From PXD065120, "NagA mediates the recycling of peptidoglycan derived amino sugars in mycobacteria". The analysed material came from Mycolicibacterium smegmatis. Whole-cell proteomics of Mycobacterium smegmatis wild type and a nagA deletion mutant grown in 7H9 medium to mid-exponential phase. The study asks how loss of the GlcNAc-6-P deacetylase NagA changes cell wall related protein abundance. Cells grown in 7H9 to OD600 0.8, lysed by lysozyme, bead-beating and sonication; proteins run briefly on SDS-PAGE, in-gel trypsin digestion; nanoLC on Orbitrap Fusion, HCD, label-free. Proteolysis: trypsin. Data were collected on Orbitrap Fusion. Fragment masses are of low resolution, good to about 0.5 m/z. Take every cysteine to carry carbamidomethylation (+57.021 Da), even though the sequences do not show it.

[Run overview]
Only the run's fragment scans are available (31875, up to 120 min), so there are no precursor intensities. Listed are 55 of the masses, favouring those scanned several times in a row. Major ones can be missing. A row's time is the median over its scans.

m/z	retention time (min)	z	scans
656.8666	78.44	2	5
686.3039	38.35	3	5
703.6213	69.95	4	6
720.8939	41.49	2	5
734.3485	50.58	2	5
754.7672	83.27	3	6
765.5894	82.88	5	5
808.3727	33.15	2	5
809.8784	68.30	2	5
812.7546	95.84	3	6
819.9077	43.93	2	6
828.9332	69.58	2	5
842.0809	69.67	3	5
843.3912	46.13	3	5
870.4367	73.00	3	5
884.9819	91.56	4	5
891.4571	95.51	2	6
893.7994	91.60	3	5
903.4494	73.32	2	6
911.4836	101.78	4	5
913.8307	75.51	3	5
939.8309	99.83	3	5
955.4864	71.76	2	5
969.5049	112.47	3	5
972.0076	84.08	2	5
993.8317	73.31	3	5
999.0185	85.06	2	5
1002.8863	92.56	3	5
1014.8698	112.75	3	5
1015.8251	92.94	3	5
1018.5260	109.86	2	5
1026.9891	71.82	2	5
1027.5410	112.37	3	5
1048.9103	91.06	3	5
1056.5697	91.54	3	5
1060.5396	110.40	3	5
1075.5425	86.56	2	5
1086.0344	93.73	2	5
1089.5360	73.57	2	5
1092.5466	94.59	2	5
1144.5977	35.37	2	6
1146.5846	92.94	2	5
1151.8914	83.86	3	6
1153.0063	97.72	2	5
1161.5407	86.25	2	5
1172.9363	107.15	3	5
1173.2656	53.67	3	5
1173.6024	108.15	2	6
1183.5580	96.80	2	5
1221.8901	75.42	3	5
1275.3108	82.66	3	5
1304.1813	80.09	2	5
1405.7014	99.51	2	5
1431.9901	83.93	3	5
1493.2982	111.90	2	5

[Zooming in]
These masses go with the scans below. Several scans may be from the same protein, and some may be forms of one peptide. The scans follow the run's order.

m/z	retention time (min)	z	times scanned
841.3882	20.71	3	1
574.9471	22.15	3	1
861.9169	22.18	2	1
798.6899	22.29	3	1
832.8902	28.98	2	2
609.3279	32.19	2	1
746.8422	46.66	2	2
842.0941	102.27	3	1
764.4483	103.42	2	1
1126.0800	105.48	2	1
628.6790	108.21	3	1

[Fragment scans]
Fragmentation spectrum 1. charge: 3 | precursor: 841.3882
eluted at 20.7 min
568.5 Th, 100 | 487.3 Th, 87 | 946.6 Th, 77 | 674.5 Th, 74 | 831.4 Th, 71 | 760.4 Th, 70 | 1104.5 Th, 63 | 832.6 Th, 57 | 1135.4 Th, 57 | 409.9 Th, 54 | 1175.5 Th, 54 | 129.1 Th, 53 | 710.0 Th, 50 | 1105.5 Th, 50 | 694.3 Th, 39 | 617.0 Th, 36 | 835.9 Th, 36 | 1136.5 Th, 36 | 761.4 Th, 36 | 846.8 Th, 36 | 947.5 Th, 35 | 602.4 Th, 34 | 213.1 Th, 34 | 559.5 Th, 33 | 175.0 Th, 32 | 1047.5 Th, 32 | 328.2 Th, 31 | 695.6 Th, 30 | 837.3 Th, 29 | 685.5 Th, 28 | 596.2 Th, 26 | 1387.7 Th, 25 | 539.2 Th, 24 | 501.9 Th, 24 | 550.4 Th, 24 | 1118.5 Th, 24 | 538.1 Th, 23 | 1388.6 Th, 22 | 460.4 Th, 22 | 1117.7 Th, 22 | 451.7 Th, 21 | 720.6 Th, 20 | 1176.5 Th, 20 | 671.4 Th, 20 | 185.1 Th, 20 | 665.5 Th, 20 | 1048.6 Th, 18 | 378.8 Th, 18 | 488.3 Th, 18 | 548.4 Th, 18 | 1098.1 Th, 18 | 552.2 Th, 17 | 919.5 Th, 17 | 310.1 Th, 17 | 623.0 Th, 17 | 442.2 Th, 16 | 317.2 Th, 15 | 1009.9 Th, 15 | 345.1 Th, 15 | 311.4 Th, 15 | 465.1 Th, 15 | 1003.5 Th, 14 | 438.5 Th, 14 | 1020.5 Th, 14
Annotation: 568.5 b10++, 487.3 y5+, 946.6 y10+, 674.5 b12++, 831.4 y9+, 760.4 y8+, 1104.5 y12+, 1135.4 b10+, 409.9 b7++, 1175.5 y13+, 710.0 b13++, 1105.5 y12+ M+1, 694.3 y15++, 617.0 b11++, 1136.5 b10+ M+1, 761.4 y8+ M+1, 846.8 b16++, 947.5 y10+ M+1, 602.4 y6+, 175.0 y1+, 1047.5 y11+, 328.2 b3+, 837.3 b16-H2O++, 685.5 y15-H2O++ or y7-H2O+, 1387.7 y15+, 1118.5 b10-NH3+, 1388.6 y15+ M+1, 460.4 b8++, 1176.5 y13+ M+1, 665.5 b12-H2O++, 1048.6 y11+ M+1, 488.3 y5+ M+1, 548.4 b5-H2O+, 1098.1 y22++, 919.5 b8+, 310.1 b3-H2O+, 317.2 y3+, 1009.9 b20-NH3++ or b20-H2O++, 465.1 b4+, 1003.5 b9-NH3+, 1020.5 b9+
Best hit: KAQHTDHTTDPDAGTDAGTDAVAAR, 99%
Protein: Adenylate cyclase, putative (MSMEG_4302, A0R091)

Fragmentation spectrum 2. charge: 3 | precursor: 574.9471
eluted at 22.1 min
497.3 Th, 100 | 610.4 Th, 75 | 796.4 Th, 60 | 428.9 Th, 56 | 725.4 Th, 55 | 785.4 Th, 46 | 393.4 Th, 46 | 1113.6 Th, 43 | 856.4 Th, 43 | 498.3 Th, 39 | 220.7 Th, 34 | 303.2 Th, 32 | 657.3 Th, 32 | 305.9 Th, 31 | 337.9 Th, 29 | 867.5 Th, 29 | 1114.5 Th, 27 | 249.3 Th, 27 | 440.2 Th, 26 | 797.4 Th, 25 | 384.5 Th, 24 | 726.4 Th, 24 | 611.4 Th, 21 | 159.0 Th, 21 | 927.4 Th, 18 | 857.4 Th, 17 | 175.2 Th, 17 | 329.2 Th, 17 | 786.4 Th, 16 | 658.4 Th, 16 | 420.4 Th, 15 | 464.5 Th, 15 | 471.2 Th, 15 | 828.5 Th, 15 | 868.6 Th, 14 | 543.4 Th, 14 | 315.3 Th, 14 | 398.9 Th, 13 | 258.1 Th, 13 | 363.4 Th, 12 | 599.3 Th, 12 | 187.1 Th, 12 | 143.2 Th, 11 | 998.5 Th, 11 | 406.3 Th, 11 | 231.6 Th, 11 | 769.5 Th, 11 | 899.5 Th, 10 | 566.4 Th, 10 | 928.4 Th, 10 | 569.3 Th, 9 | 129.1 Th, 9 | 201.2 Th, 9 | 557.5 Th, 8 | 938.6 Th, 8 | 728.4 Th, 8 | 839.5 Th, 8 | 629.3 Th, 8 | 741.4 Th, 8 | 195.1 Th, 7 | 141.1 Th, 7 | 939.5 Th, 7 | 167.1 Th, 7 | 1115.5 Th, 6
Annotation: 497.3 y5+, 610.4 y6+, 796.4 y8+, 428.9 b8++, 725.4 y7+, 785.4 b7+, 393.4 b7++, 1113.6 b11+, 856.4 b8+, 498.3 y5+ M+1, 220.7 y4++, 303.2 y3+, 657.3 b6+, 305.9 y6++, 867.5 y9+, 1114.5 b11+ M+1, 249.3 y5++, 440.2 y4+, 797.4 y8+ M+1, 726.4 y7+ M+1, 611.4 y6+ M+1, 159.0 a2+, 927.4 b9+, 857.4 b8+ M+1, 175.2 y1+, 329.2 b6++, 786.4 b7+ M+1, 658.4 b6+ M+1, 464.5 b9++, 471.2 b4+, 868.6 y9+ M+1, 315.3 b3+, 398.9 y8++, 363.4 y7++, 187.1 b2+, 998.5 b10+, 928.4 b9+ M+1, 569.3 p-H2O+++, 557.5 b11++, 938.6 y10+, 839.5 b8-NH3+, 629.3 a6+
Best hit: DAQRGEQAAADIGHGAR, 99%
Protein: Oxidoreductase, short chain dehydrogenase/reductase family protein (MSMEG_6753, A0R723)

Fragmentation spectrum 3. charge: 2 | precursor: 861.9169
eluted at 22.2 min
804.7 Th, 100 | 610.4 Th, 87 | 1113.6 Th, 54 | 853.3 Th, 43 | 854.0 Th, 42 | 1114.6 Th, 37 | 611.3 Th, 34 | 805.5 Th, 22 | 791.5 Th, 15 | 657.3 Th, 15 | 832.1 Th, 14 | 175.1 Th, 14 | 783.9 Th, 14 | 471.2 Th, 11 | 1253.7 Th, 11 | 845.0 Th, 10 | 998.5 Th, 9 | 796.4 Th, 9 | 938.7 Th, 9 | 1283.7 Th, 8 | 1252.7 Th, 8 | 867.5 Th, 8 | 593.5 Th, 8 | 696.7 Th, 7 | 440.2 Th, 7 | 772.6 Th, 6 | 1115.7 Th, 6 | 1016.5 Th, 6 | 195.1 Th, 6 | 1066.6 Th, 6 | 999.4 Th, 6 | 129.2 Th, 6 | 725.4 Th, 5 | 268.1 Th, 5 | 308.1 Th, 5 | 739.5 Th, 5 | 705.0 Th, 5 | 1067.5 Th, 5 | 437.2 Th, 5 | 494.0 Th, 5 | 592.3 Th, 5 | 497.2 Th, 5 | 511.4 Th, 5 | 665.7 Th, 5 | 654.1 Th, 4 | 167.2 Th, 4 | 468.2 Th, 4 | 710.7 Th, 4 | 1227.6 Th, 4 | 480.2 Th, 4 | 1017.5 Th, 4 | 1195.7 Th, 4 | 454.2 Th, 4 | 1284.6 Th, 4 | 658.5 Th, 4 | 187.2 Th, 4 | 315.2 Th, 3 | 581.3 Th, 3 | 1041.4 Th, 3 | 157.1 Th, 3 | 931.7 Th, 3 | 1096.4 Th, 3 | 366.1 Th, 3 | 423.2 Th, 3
The same neutral mass as scan 2, in a different charge state and at about the same time. The peaks in common include that scan's y1+, y4+, y5+, y6+, y7+, y8+, y9+ and y10+.
Annotation: 804.7 y16++, 610.4 y6+, 1113.6 b11+, 853.3 p-H2O++, 1114.6 b11+ M+1, 611.3 y6+ M+1, 657.3 b6+, 175.1 y1+, 471.2 b4+, 998.5 b10+, 796.4 y8+, 938.7 y10+, 1283.7 b13+, 1252.7 y13+, 867.5 y9+, 440.2 y4+, 1066.6 y11+, 999.4 b10+ M+1, 725.4 y7+, 705.0 y14++, 592.3 y6-H2O+, 497.2 y5+, 511.4 b5-NH3+, 1195.7 y12+, 454.2 b4-NH3+, 1284.6 b13+ M+1, 658.5 b6+ M+1, 187.2 b2+, 315.2 b3+, 157.1 y1-H2O+, 423.2 y4-NH3+
Best hit: DAQRGEQAAADIGHGAR, 99%
Protein: Oxidoreductase, short chain dehydrogenase/reductase family protein (MSMEG_6753, A0R723)

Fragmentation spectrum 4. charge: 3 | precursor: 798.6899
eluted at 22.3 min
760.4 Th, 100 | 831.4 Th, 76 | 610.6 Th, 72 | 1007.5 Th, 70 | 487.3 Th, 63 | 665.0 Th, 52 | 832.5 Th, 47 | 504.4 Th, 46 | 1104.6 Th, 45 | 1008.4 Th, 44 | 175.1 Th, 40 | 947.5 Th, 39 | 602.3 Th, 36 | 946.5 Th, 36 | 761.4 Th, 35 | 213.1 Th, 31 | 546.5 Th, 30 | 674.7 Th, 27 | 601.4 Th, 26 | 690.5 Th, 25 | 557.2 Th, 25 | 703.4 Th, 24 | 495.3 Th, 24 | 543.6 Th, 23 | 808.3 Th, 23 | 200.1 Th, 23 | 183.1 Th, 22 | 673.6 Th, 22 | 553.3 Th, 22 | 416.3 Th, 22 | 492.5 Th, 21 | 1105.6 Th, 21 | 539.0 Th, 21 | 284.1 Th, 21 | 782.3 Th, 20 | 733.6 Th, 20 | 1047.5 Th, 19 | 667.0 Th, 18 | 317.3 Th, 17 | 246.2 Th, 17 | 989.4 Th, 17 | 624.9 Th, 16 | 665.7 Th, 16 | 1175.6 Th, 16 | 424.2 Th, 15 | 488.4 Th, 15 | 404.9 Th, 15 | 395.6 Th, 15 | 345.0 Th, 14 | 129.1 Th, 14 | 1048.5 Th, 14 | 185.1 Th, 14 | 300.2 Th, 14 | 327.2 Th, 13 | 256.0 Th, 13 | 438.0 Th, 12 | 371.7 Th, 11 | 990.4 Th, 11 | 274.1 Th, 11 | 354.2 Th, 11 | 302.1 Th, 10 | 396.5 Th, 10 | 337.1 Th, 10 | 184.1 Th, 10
Relative to scan 1, the neutral mass is about 128.09 Da lighter. The peaks in common include scan 1's y5+, y6+, y8+, y9+, y10+, y11+, y12+ and y13+. Shifted by that mass, divided by the ion's charge: that scan's b3+ to 200.1 (b2+ here), b4+ to 337.1 (b3+ here), b10+ to 1007.5 (b9+ here), b10++ to 504.4 (b9++ here), b12++ to 610.6 (b11++ here).
Annotation: 760.4 y8+, 831.4 y9+, 610.6 b11++, 1007.5 b9+, 487.3 y5+, 832.5 y9+ M+1, 504.4 b9++, 1104.6 y12+, 1008.4 b9+ M+1, 175.1 y1+, 602.3 y6+, 946.5 y10+, 761.4 y8+ M+1, 703.4 y7+, 200.1 b2+, 183.1 b2-NH3+, 553.3 b5+, 416.3 y4+, 1105.6 y12+ M+1, 782.3 b15++, 1047.5 y11+, 317.3 y3+, 246.2 y2+, 989.4 b9-H2O+, 1175.6 y13+, 488.4 y5+ M+1, 1048.5 y11+ M+1, 300.2 y3-NH3+, 337.1 b3+
Best hit: AQHTDHTTDPDAGTDAGTDAVAAR, 99%
Protein: Adenylate cyclase, putative (MSMEG_4302, A0R091)

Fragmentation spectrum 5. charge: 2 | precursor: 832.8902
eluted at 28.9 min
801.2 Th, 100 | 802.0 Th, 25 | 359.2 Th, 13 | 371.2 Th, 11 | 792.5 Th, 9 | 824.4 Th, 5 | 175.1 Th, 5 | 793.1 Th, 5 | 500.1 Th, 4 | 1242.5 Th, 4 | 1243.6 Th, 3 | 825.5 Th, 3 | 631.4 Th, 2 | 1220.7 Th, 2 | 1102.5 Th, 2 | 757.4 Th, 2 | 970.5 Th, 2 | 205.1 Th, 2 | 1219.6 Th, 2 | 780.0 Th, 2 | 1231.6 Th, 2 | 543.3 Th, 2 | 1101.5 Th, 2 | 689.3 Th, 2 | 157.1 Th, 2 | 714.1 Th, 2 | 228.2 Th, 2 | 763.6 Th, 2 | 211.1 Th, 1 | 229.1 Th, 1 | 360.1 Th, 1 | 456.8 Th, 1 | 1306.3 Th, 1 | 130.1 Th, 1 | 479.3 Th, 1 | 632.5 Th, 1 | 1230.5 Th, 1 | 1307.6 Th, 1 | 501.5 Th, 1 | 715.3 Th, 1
Annotation: 359.2 y3+, 371.2 b3+, 175.1 y1+, 500.1 b4+, 631.4 b5+, 689.3 y6+, 360.1 y3+ M+1, 632.5 b5+ M+1
Best hit: RVDEMPM[+15.9949]TQSDIAR, 75%; or RVDEM[+15.9949]PMTQSDIAR, 15%
Protein: Adenylosuccinate synthetase (purA, A0QQH7)

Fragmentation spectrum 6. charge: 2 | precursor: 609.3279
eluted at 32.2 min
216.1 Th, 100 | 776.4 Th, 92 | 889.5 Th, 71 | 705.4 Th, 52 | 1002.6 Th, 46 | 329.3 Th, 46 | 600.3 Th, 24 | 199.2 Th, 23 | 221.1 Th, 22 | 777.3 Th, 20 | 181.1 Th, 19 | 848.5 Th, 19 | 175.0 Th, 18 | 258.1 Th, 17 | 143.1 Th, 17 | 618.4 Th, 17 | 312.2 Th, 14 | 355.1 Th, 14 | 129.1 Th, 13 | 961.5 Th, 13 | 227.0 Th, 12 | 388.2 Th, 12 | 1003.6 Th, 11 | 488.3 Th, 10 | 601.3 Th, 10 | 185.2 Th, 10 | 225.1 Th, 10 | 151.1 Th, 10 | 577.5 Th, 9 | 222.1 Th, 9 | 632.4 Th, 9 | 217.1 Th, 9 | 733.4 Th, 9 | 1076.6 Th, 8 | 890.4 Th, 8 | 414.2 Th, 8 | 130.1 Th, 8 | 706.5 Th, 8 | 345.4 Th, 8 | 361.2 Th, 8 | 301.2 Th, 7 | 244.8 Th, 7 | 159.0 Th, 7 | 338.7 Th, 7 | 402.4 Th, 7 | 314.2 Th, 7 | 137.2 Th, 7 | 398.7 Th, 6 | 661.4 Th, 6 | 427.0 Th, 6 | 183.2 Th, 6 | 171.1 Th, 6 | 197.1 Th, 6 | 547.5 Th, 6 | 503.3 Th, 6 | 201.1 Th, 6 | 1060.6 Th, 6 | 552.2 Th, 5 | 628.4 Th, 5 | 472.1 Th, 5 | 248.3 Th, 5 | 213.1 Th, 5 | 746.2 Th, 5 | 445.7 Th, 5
Annotation: 216.1 b2+, 776.4 y8+, 889.5 y9+, 705.4 y7+, 1002.6 y10+, 329.3 b3+, 199.2 b2-NH3+, 777.3 y8+ M+1, 175.0 y1+, 618.4 y6+, 312.2 b3-NH3+, 388.2 y4+, 1003.6 y10+ M+1, 890.4 y9+ M+1, 706.5 y7+ M+1, 301.2 a3+, 314.2 y3-NH3+
Best hit: SQILASTEGGVR, 99%
Protein: Enoyl-CoA hydratase/isomerase (MSMEI_1700, I7FYQ5)

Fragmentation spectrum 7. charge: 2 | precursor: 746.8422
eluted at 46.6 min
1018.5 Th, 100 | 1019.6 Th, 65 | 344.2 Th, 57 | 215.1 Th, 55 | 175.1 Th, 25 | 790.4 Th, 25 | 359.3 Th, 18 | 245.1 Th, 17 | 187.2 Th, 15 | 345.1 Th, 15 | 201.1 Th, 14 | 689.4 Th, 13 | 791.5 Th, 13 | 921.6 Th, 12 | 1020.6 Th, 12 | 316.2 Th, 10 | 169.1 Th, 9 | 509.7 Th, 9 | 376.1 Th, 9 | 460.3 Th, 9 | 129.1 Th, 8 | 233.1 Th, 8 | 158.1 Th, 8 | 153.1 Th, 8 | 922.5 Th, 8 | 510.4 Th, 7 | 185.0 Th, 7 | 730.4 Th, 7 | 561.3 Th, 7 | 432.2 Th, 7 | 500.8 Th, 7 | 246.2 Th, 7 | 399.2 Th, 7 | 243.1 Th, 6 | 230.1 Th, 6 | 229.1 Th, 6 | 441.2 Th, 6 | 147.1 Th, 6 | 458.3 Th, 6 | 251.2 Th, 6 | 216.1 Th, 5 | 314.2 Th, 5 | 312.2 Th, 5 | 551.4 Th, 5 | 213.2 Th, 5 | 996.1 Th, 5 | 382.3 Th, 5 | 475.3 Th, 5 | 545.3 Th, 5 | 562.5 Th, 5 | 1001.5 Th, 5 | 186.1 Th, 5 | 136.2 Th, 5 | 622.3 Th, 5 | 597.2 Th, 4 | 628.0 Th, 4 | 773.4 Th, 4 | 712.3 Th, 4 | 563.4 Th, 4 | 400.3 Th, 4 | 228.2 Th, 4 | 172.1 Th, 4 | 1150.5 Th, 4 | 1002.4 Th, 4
Annotation: 1018.5 y9+, 1019.6 y9+ M+1, 344.2 b3+, 215.1 b2+, 175.1 y1+, 790.4 y7+, 359.3 y3+, 187.2 a2+, 689.4 y6+, 791.5 y7+ M+1, 921.6 y8+, 316.2 a3+, 509.7 y9++, 158.1 y1-NH3+, 922.5 y8+ M+1, 561.3 y5+, 246.2 y2+, 229.1 y2-NH3+, 475.3 b4+, 773.4 y7-NH3+, 228.2 y2-H2O+
Best hit: VDEMPMTQSDIAR, 99%
Protein: Adenylosuccinate synthetase (purA, A0QQH7)

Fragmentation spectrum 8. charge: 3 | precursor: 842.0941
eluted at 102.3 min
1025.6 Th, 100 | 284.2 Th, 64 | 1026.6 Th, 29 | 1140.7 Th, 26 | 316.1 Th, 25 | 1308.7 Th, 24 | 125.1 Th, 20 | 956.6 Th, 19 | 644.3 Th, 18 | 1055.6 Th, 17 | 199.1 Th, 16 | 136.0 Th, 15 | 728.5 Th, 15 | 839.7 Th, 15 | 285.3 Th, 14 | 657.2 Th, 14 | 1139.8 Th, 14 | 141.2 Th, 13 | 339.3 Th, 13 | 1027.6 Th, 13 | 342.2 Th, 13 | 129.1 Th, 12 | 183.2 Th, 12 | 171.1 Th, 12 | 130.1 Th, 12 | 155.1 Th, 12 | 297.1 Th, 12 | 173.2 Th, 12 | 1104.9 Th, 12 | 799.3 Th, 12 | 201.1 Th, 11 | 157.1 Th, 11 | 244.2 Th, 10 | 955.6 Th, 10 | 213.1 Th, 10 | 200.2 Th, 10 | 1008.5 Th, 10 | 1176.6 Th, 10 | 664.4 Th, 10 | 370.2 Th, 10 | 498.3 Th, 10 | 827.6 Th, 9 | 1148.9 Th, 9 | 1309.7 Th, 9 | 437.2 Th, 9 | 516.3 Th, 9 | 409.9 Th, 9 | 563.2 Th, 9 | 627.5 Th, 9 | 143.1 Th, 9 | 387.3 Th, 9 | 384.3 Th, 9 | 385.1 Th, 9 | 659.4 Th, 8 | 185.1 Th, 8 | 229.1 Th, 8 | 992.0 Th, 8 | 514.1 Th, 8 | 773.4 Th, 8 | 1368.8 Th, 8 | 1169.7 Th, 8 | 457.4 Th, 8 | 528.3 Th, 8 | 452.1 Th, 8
Annotation: 1140.7 y10+, 316.1 b3+ or y5++, 956.6 y8+, 1055.6 y18++, 728.5 y6+, 1027.6 y9+, 1176.6 b10+, 516.3 y4+, 387.3 y3+ or a4+, 1169.7 y20++, 528.3 b5+
Best hit: DAEVLAERYEHALADLPDELVR, 99%
Protein: Adenylate cyclase, putative (MSMEG_4302, A0R091)

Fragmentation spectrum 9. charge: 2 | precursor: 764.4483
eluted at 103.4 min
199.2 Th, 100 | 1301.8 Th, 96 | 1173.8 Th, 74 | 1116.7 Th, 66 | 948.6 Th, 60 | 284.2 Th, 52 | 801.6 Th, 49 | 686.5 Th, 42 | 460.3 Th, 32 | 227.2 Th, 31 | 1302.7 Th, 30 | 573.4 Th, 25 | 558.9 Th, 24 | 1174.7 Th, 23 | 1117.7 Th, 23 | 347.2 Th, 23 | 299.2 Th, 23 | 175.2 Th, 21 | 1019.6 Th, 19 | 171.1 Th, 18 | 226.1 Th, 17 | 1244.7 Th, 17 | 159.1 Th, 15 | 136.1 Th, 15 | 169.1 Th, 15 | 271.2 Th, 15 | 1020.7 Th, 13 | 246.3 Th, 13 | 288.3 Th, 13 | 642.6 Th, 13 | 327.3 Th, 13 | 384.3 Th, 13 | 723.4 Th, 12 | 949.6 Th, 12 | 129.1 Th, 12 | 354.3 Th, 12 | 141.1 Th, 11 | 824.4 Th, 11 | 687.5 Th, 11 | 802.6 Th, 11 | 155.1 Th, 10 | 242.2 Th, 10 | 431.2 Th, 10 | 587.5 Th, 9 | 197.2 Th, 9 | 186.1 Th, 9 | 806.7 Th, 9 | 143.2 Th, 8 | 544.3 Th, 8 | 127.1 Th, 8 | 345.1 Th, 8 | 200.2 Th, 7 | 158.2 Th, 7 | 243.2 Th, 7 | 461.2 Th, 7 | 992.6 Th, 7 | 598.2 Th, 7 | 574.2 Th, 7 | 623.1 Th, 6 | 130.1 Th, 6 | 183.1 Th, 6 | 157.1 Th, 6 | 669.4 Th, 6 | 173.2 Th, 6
Annotation: 199.2 a2+, 1301.8 y13+, 1173.8 y11+, 1116.7 y10+, 948.6 y8+, 284.2 b3+, 801.6 y7+, 686.5 y6+, 460.3 y4+, 227.2 b2+, 1302.7 y13+ M+1, 573.4 y5+, 558.9 y10++, 1174.7 y11+ M+1, 1117.7 y10+ M+1, 347.2 y3+, 175.2 y1+, 1019.6 y9+, 1244.7 y12+, 1020.7 y9+ M+1, 246.3 y2+, 642.6 y13-H2O++, 327.3 a4+, 384.3 a5+, 949.6 y8+ M+1, 824.4 b9-H2O+, 687.5 y6+ M+1, 802.6 y7+ M+1, 587.5 y11++, 158.2 y1-NH3+, 461.2 y4+ M+1, 574.2 y5+ M+1, 623.1 y12++, 157.1 y1-H2O+, 669.4 y6-NH3+
Best hit: IIGAGPAFDLILTAR, 99%
Protein: Enoyl-CoA hydratase/isomerase (MSMEI_1700, I7FYQ5)

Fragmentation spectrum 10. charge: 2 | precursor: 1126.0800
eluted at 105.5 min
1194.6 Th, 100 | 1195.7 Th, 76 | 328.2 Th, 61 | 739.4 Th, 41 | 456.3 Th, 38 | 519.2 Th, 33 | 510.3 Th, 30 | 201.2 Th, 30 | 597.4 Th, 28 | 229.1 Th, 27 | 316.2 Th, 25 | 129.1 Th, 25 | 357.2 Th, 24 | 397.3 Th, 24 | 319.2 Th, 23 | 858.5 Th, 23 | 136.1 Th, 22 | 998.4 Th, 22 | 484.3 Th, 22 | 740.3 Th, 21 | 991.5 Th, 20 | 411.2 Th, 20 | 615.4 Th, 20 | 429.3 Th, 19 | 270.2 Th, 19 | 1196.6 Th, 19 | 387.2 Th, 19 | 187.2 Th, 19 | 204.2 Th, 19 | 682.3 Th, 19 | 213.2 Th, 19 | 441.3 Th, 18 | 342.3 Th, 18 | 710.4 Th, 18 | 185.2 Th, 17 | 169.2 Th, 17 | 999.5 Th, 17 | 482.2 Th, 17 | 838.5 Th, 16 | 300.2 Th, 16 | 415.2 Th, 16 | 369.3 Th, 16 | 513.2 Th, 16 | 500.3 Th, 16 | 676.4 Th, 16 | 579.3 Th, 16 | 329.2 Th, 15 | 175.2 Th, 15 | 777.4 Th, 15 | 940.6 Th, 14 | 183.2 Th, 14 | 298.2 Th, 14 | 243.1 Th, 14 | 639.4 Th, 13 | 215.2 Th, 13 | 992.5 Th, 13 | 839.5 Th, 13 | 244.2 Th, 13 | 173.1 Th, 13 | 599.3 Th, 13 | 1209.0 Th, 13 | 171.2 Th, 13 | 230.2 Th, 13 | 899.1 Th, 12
Annotation: 1194.6 y11+, 1195.7 y11+ M+1, 328.2 b3+, 739.4 y7+, 519.2 y5+, 510.3 b5-H2O+, 201.2 a2+, 597.4 b6-H2O+, 229.1 b2+, 129.1 y1-H2O+, 319.2 y3+, 136.1 immonium Y, 998.4 y9+, 740.3 y7+ M+1, 615.4 b6+, 187.2 y2-NH3+, 204.2 y2+, 682.3 y6+, 441.3 b4+, 710.4 b7-H2O+, 999.5 y9+ M+1, 838.5 y8+, 300.2 a3+, 500.3 a5+, 940.6 b9-H2O+
Best hit: LDVLSSLETVPVCVGYTVDGK, 99%
Protein: Adenylosuccinate synthetase (purA, A0QQH7)

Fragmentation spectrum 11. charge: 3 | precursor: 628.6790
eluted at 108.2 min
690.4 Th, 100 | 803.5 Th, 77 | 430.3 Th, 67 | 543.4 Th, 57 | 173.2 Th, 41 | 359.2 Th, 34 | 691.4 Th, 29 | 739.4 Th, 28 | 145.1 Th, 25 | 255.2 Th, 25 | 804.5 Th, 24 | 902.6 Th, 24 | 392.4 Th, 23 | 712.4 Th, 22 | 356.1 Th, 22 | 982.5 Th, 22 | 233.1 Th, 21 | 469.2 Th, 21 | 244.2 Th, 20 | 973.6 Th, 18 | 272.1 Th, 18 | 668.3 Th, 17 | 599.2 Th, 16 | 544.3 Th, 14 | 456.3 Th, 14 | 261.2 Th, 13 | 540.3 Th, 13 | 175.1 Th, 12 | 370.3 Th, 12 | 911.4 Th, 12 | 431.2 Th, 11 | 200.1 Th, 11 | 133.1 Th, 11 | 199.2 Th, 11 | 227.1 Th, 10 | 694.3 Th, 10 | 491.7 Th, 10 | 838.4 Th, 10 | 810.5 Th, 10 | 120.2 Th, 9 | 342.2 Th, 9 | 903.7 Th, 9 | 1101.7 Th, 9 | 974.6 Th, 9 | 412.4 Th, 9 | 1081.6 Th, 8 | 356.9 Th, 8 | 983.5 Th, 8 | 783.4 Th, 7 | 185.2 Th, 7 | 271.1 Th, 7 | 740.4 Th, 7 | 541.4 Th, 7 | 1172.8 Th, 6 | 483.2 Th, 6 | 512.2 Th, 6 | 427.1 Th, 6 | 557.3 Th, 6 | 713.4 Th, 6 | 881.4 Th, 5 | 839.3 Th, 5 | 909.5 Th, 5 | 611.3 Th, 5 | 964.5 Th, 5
Annotation: 690.4 y6+, 803.5 y7+, 430.3 y4+, 543.4 y5+, 173.2 b2+, 359.2 y3+, 691.4 y6+ M+1, 145.1 a2+, 255.2 y2-NH3+, 804.5 y7+ M+1, 902.6 y8+, 392.4 b8++, 712.4 b7+, 982.5 b10+, 244.2 b3+, 973.6 y9+, 272.1 y2+ or y5++, 599.2 b6+, 544.3 y5+ M+1, 456.3 b9++, 175.1 y1+, 911.4 b9+, 431.2 y4+ M+1, 491.7 b10++, 120.2 immonium F, 342.2 y3-NH3+, 903.7 y8+ M+1, 1101.7 y10+, 974.6 y9+ M+1, 1081.6 b11+, 983.5 b10+ M+1, 783.4 b8+, 1172.8 y11+, 713.4 b7+ M+1, 964.5 b10-H2O+
Best hit: TAAPEEIAQAVLFLASPR, 99%
Protein: Oxidoreductase, short chain dehydrogenase/reductase family protein (MSMEG_6753, A0R723)

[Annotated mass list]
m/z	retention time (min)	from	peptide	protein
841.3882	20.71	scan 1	KAQHTDHTTDPDAGTDAGTDAVAAR	Adenylate cyclase, putative (A0R091)
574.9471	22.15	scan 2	DAQRGEQAAADIGHGAR	Oxidoreductase, short chain dehydrogenase/reductase family protein (A0R723)
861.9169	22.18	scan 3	DAQRGEQAAADIGHGAR	Oxidoreductase, short chain dehydrogenase/reductase family protein (A0R723)
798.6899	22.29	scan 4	AQHTDHTTDPDAGTDAGTDAVAAR	Adenylate cyclase, putative (A0R091)
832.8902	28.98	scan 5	RVDEMPM[+15.9949]TQSDIAR (site uncertain)	purA
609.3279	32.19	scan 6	SQILASTEGGVR	Enoyl-CoA hydratase/isomerase (I7FYQ5)
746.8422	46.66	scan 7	VDEMPMTQSDIAR	purA
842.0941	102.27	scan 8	DAEVLAERYEHALADLPDELVR	Adenylate cyclase, putative (A0R091)
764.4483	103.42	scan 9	IIGAGPAFDLILTAR	Enoyl-CoA hydratase/isomerase (I7FYQ5)
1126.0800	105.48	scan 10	LDVLSSLETVPVCVGYTVDGK	purA
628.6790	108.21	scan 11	TAAPEEIAQAVLFLASPR	Oxidoreductase, short chain dehydrogenase/reductase family protein (A0R723)

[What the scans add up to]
- Scans 1, 4 and 8: 3 peptides of Adenylate cyclase, putative (MSMEG_4302, A0R091). These scans cover residues 293-314 and 384-408 of its 508 residues.
- Scans 2, 3 and 11: 2 peptides of Oxidoreductase, short chain dehydrogenase/reductase family protein (MSMEG_6753, A0R723). These scans cover residues 38-54 and 205-222 of its 240 residues.
- Scans 5, 7 and 10: 3 peptides of Adenylosuccinate synthetase (purA, A0QQH7). These scans cover residues 332-366 of its 431 residues.
- Scans 6 and 9: 2 peptides of Enoyl-CoA hydratase/isomerase (MSMEI_1700, I7FYQ5). These scans cover residues 175-189 and 254-265 of its 276 residues.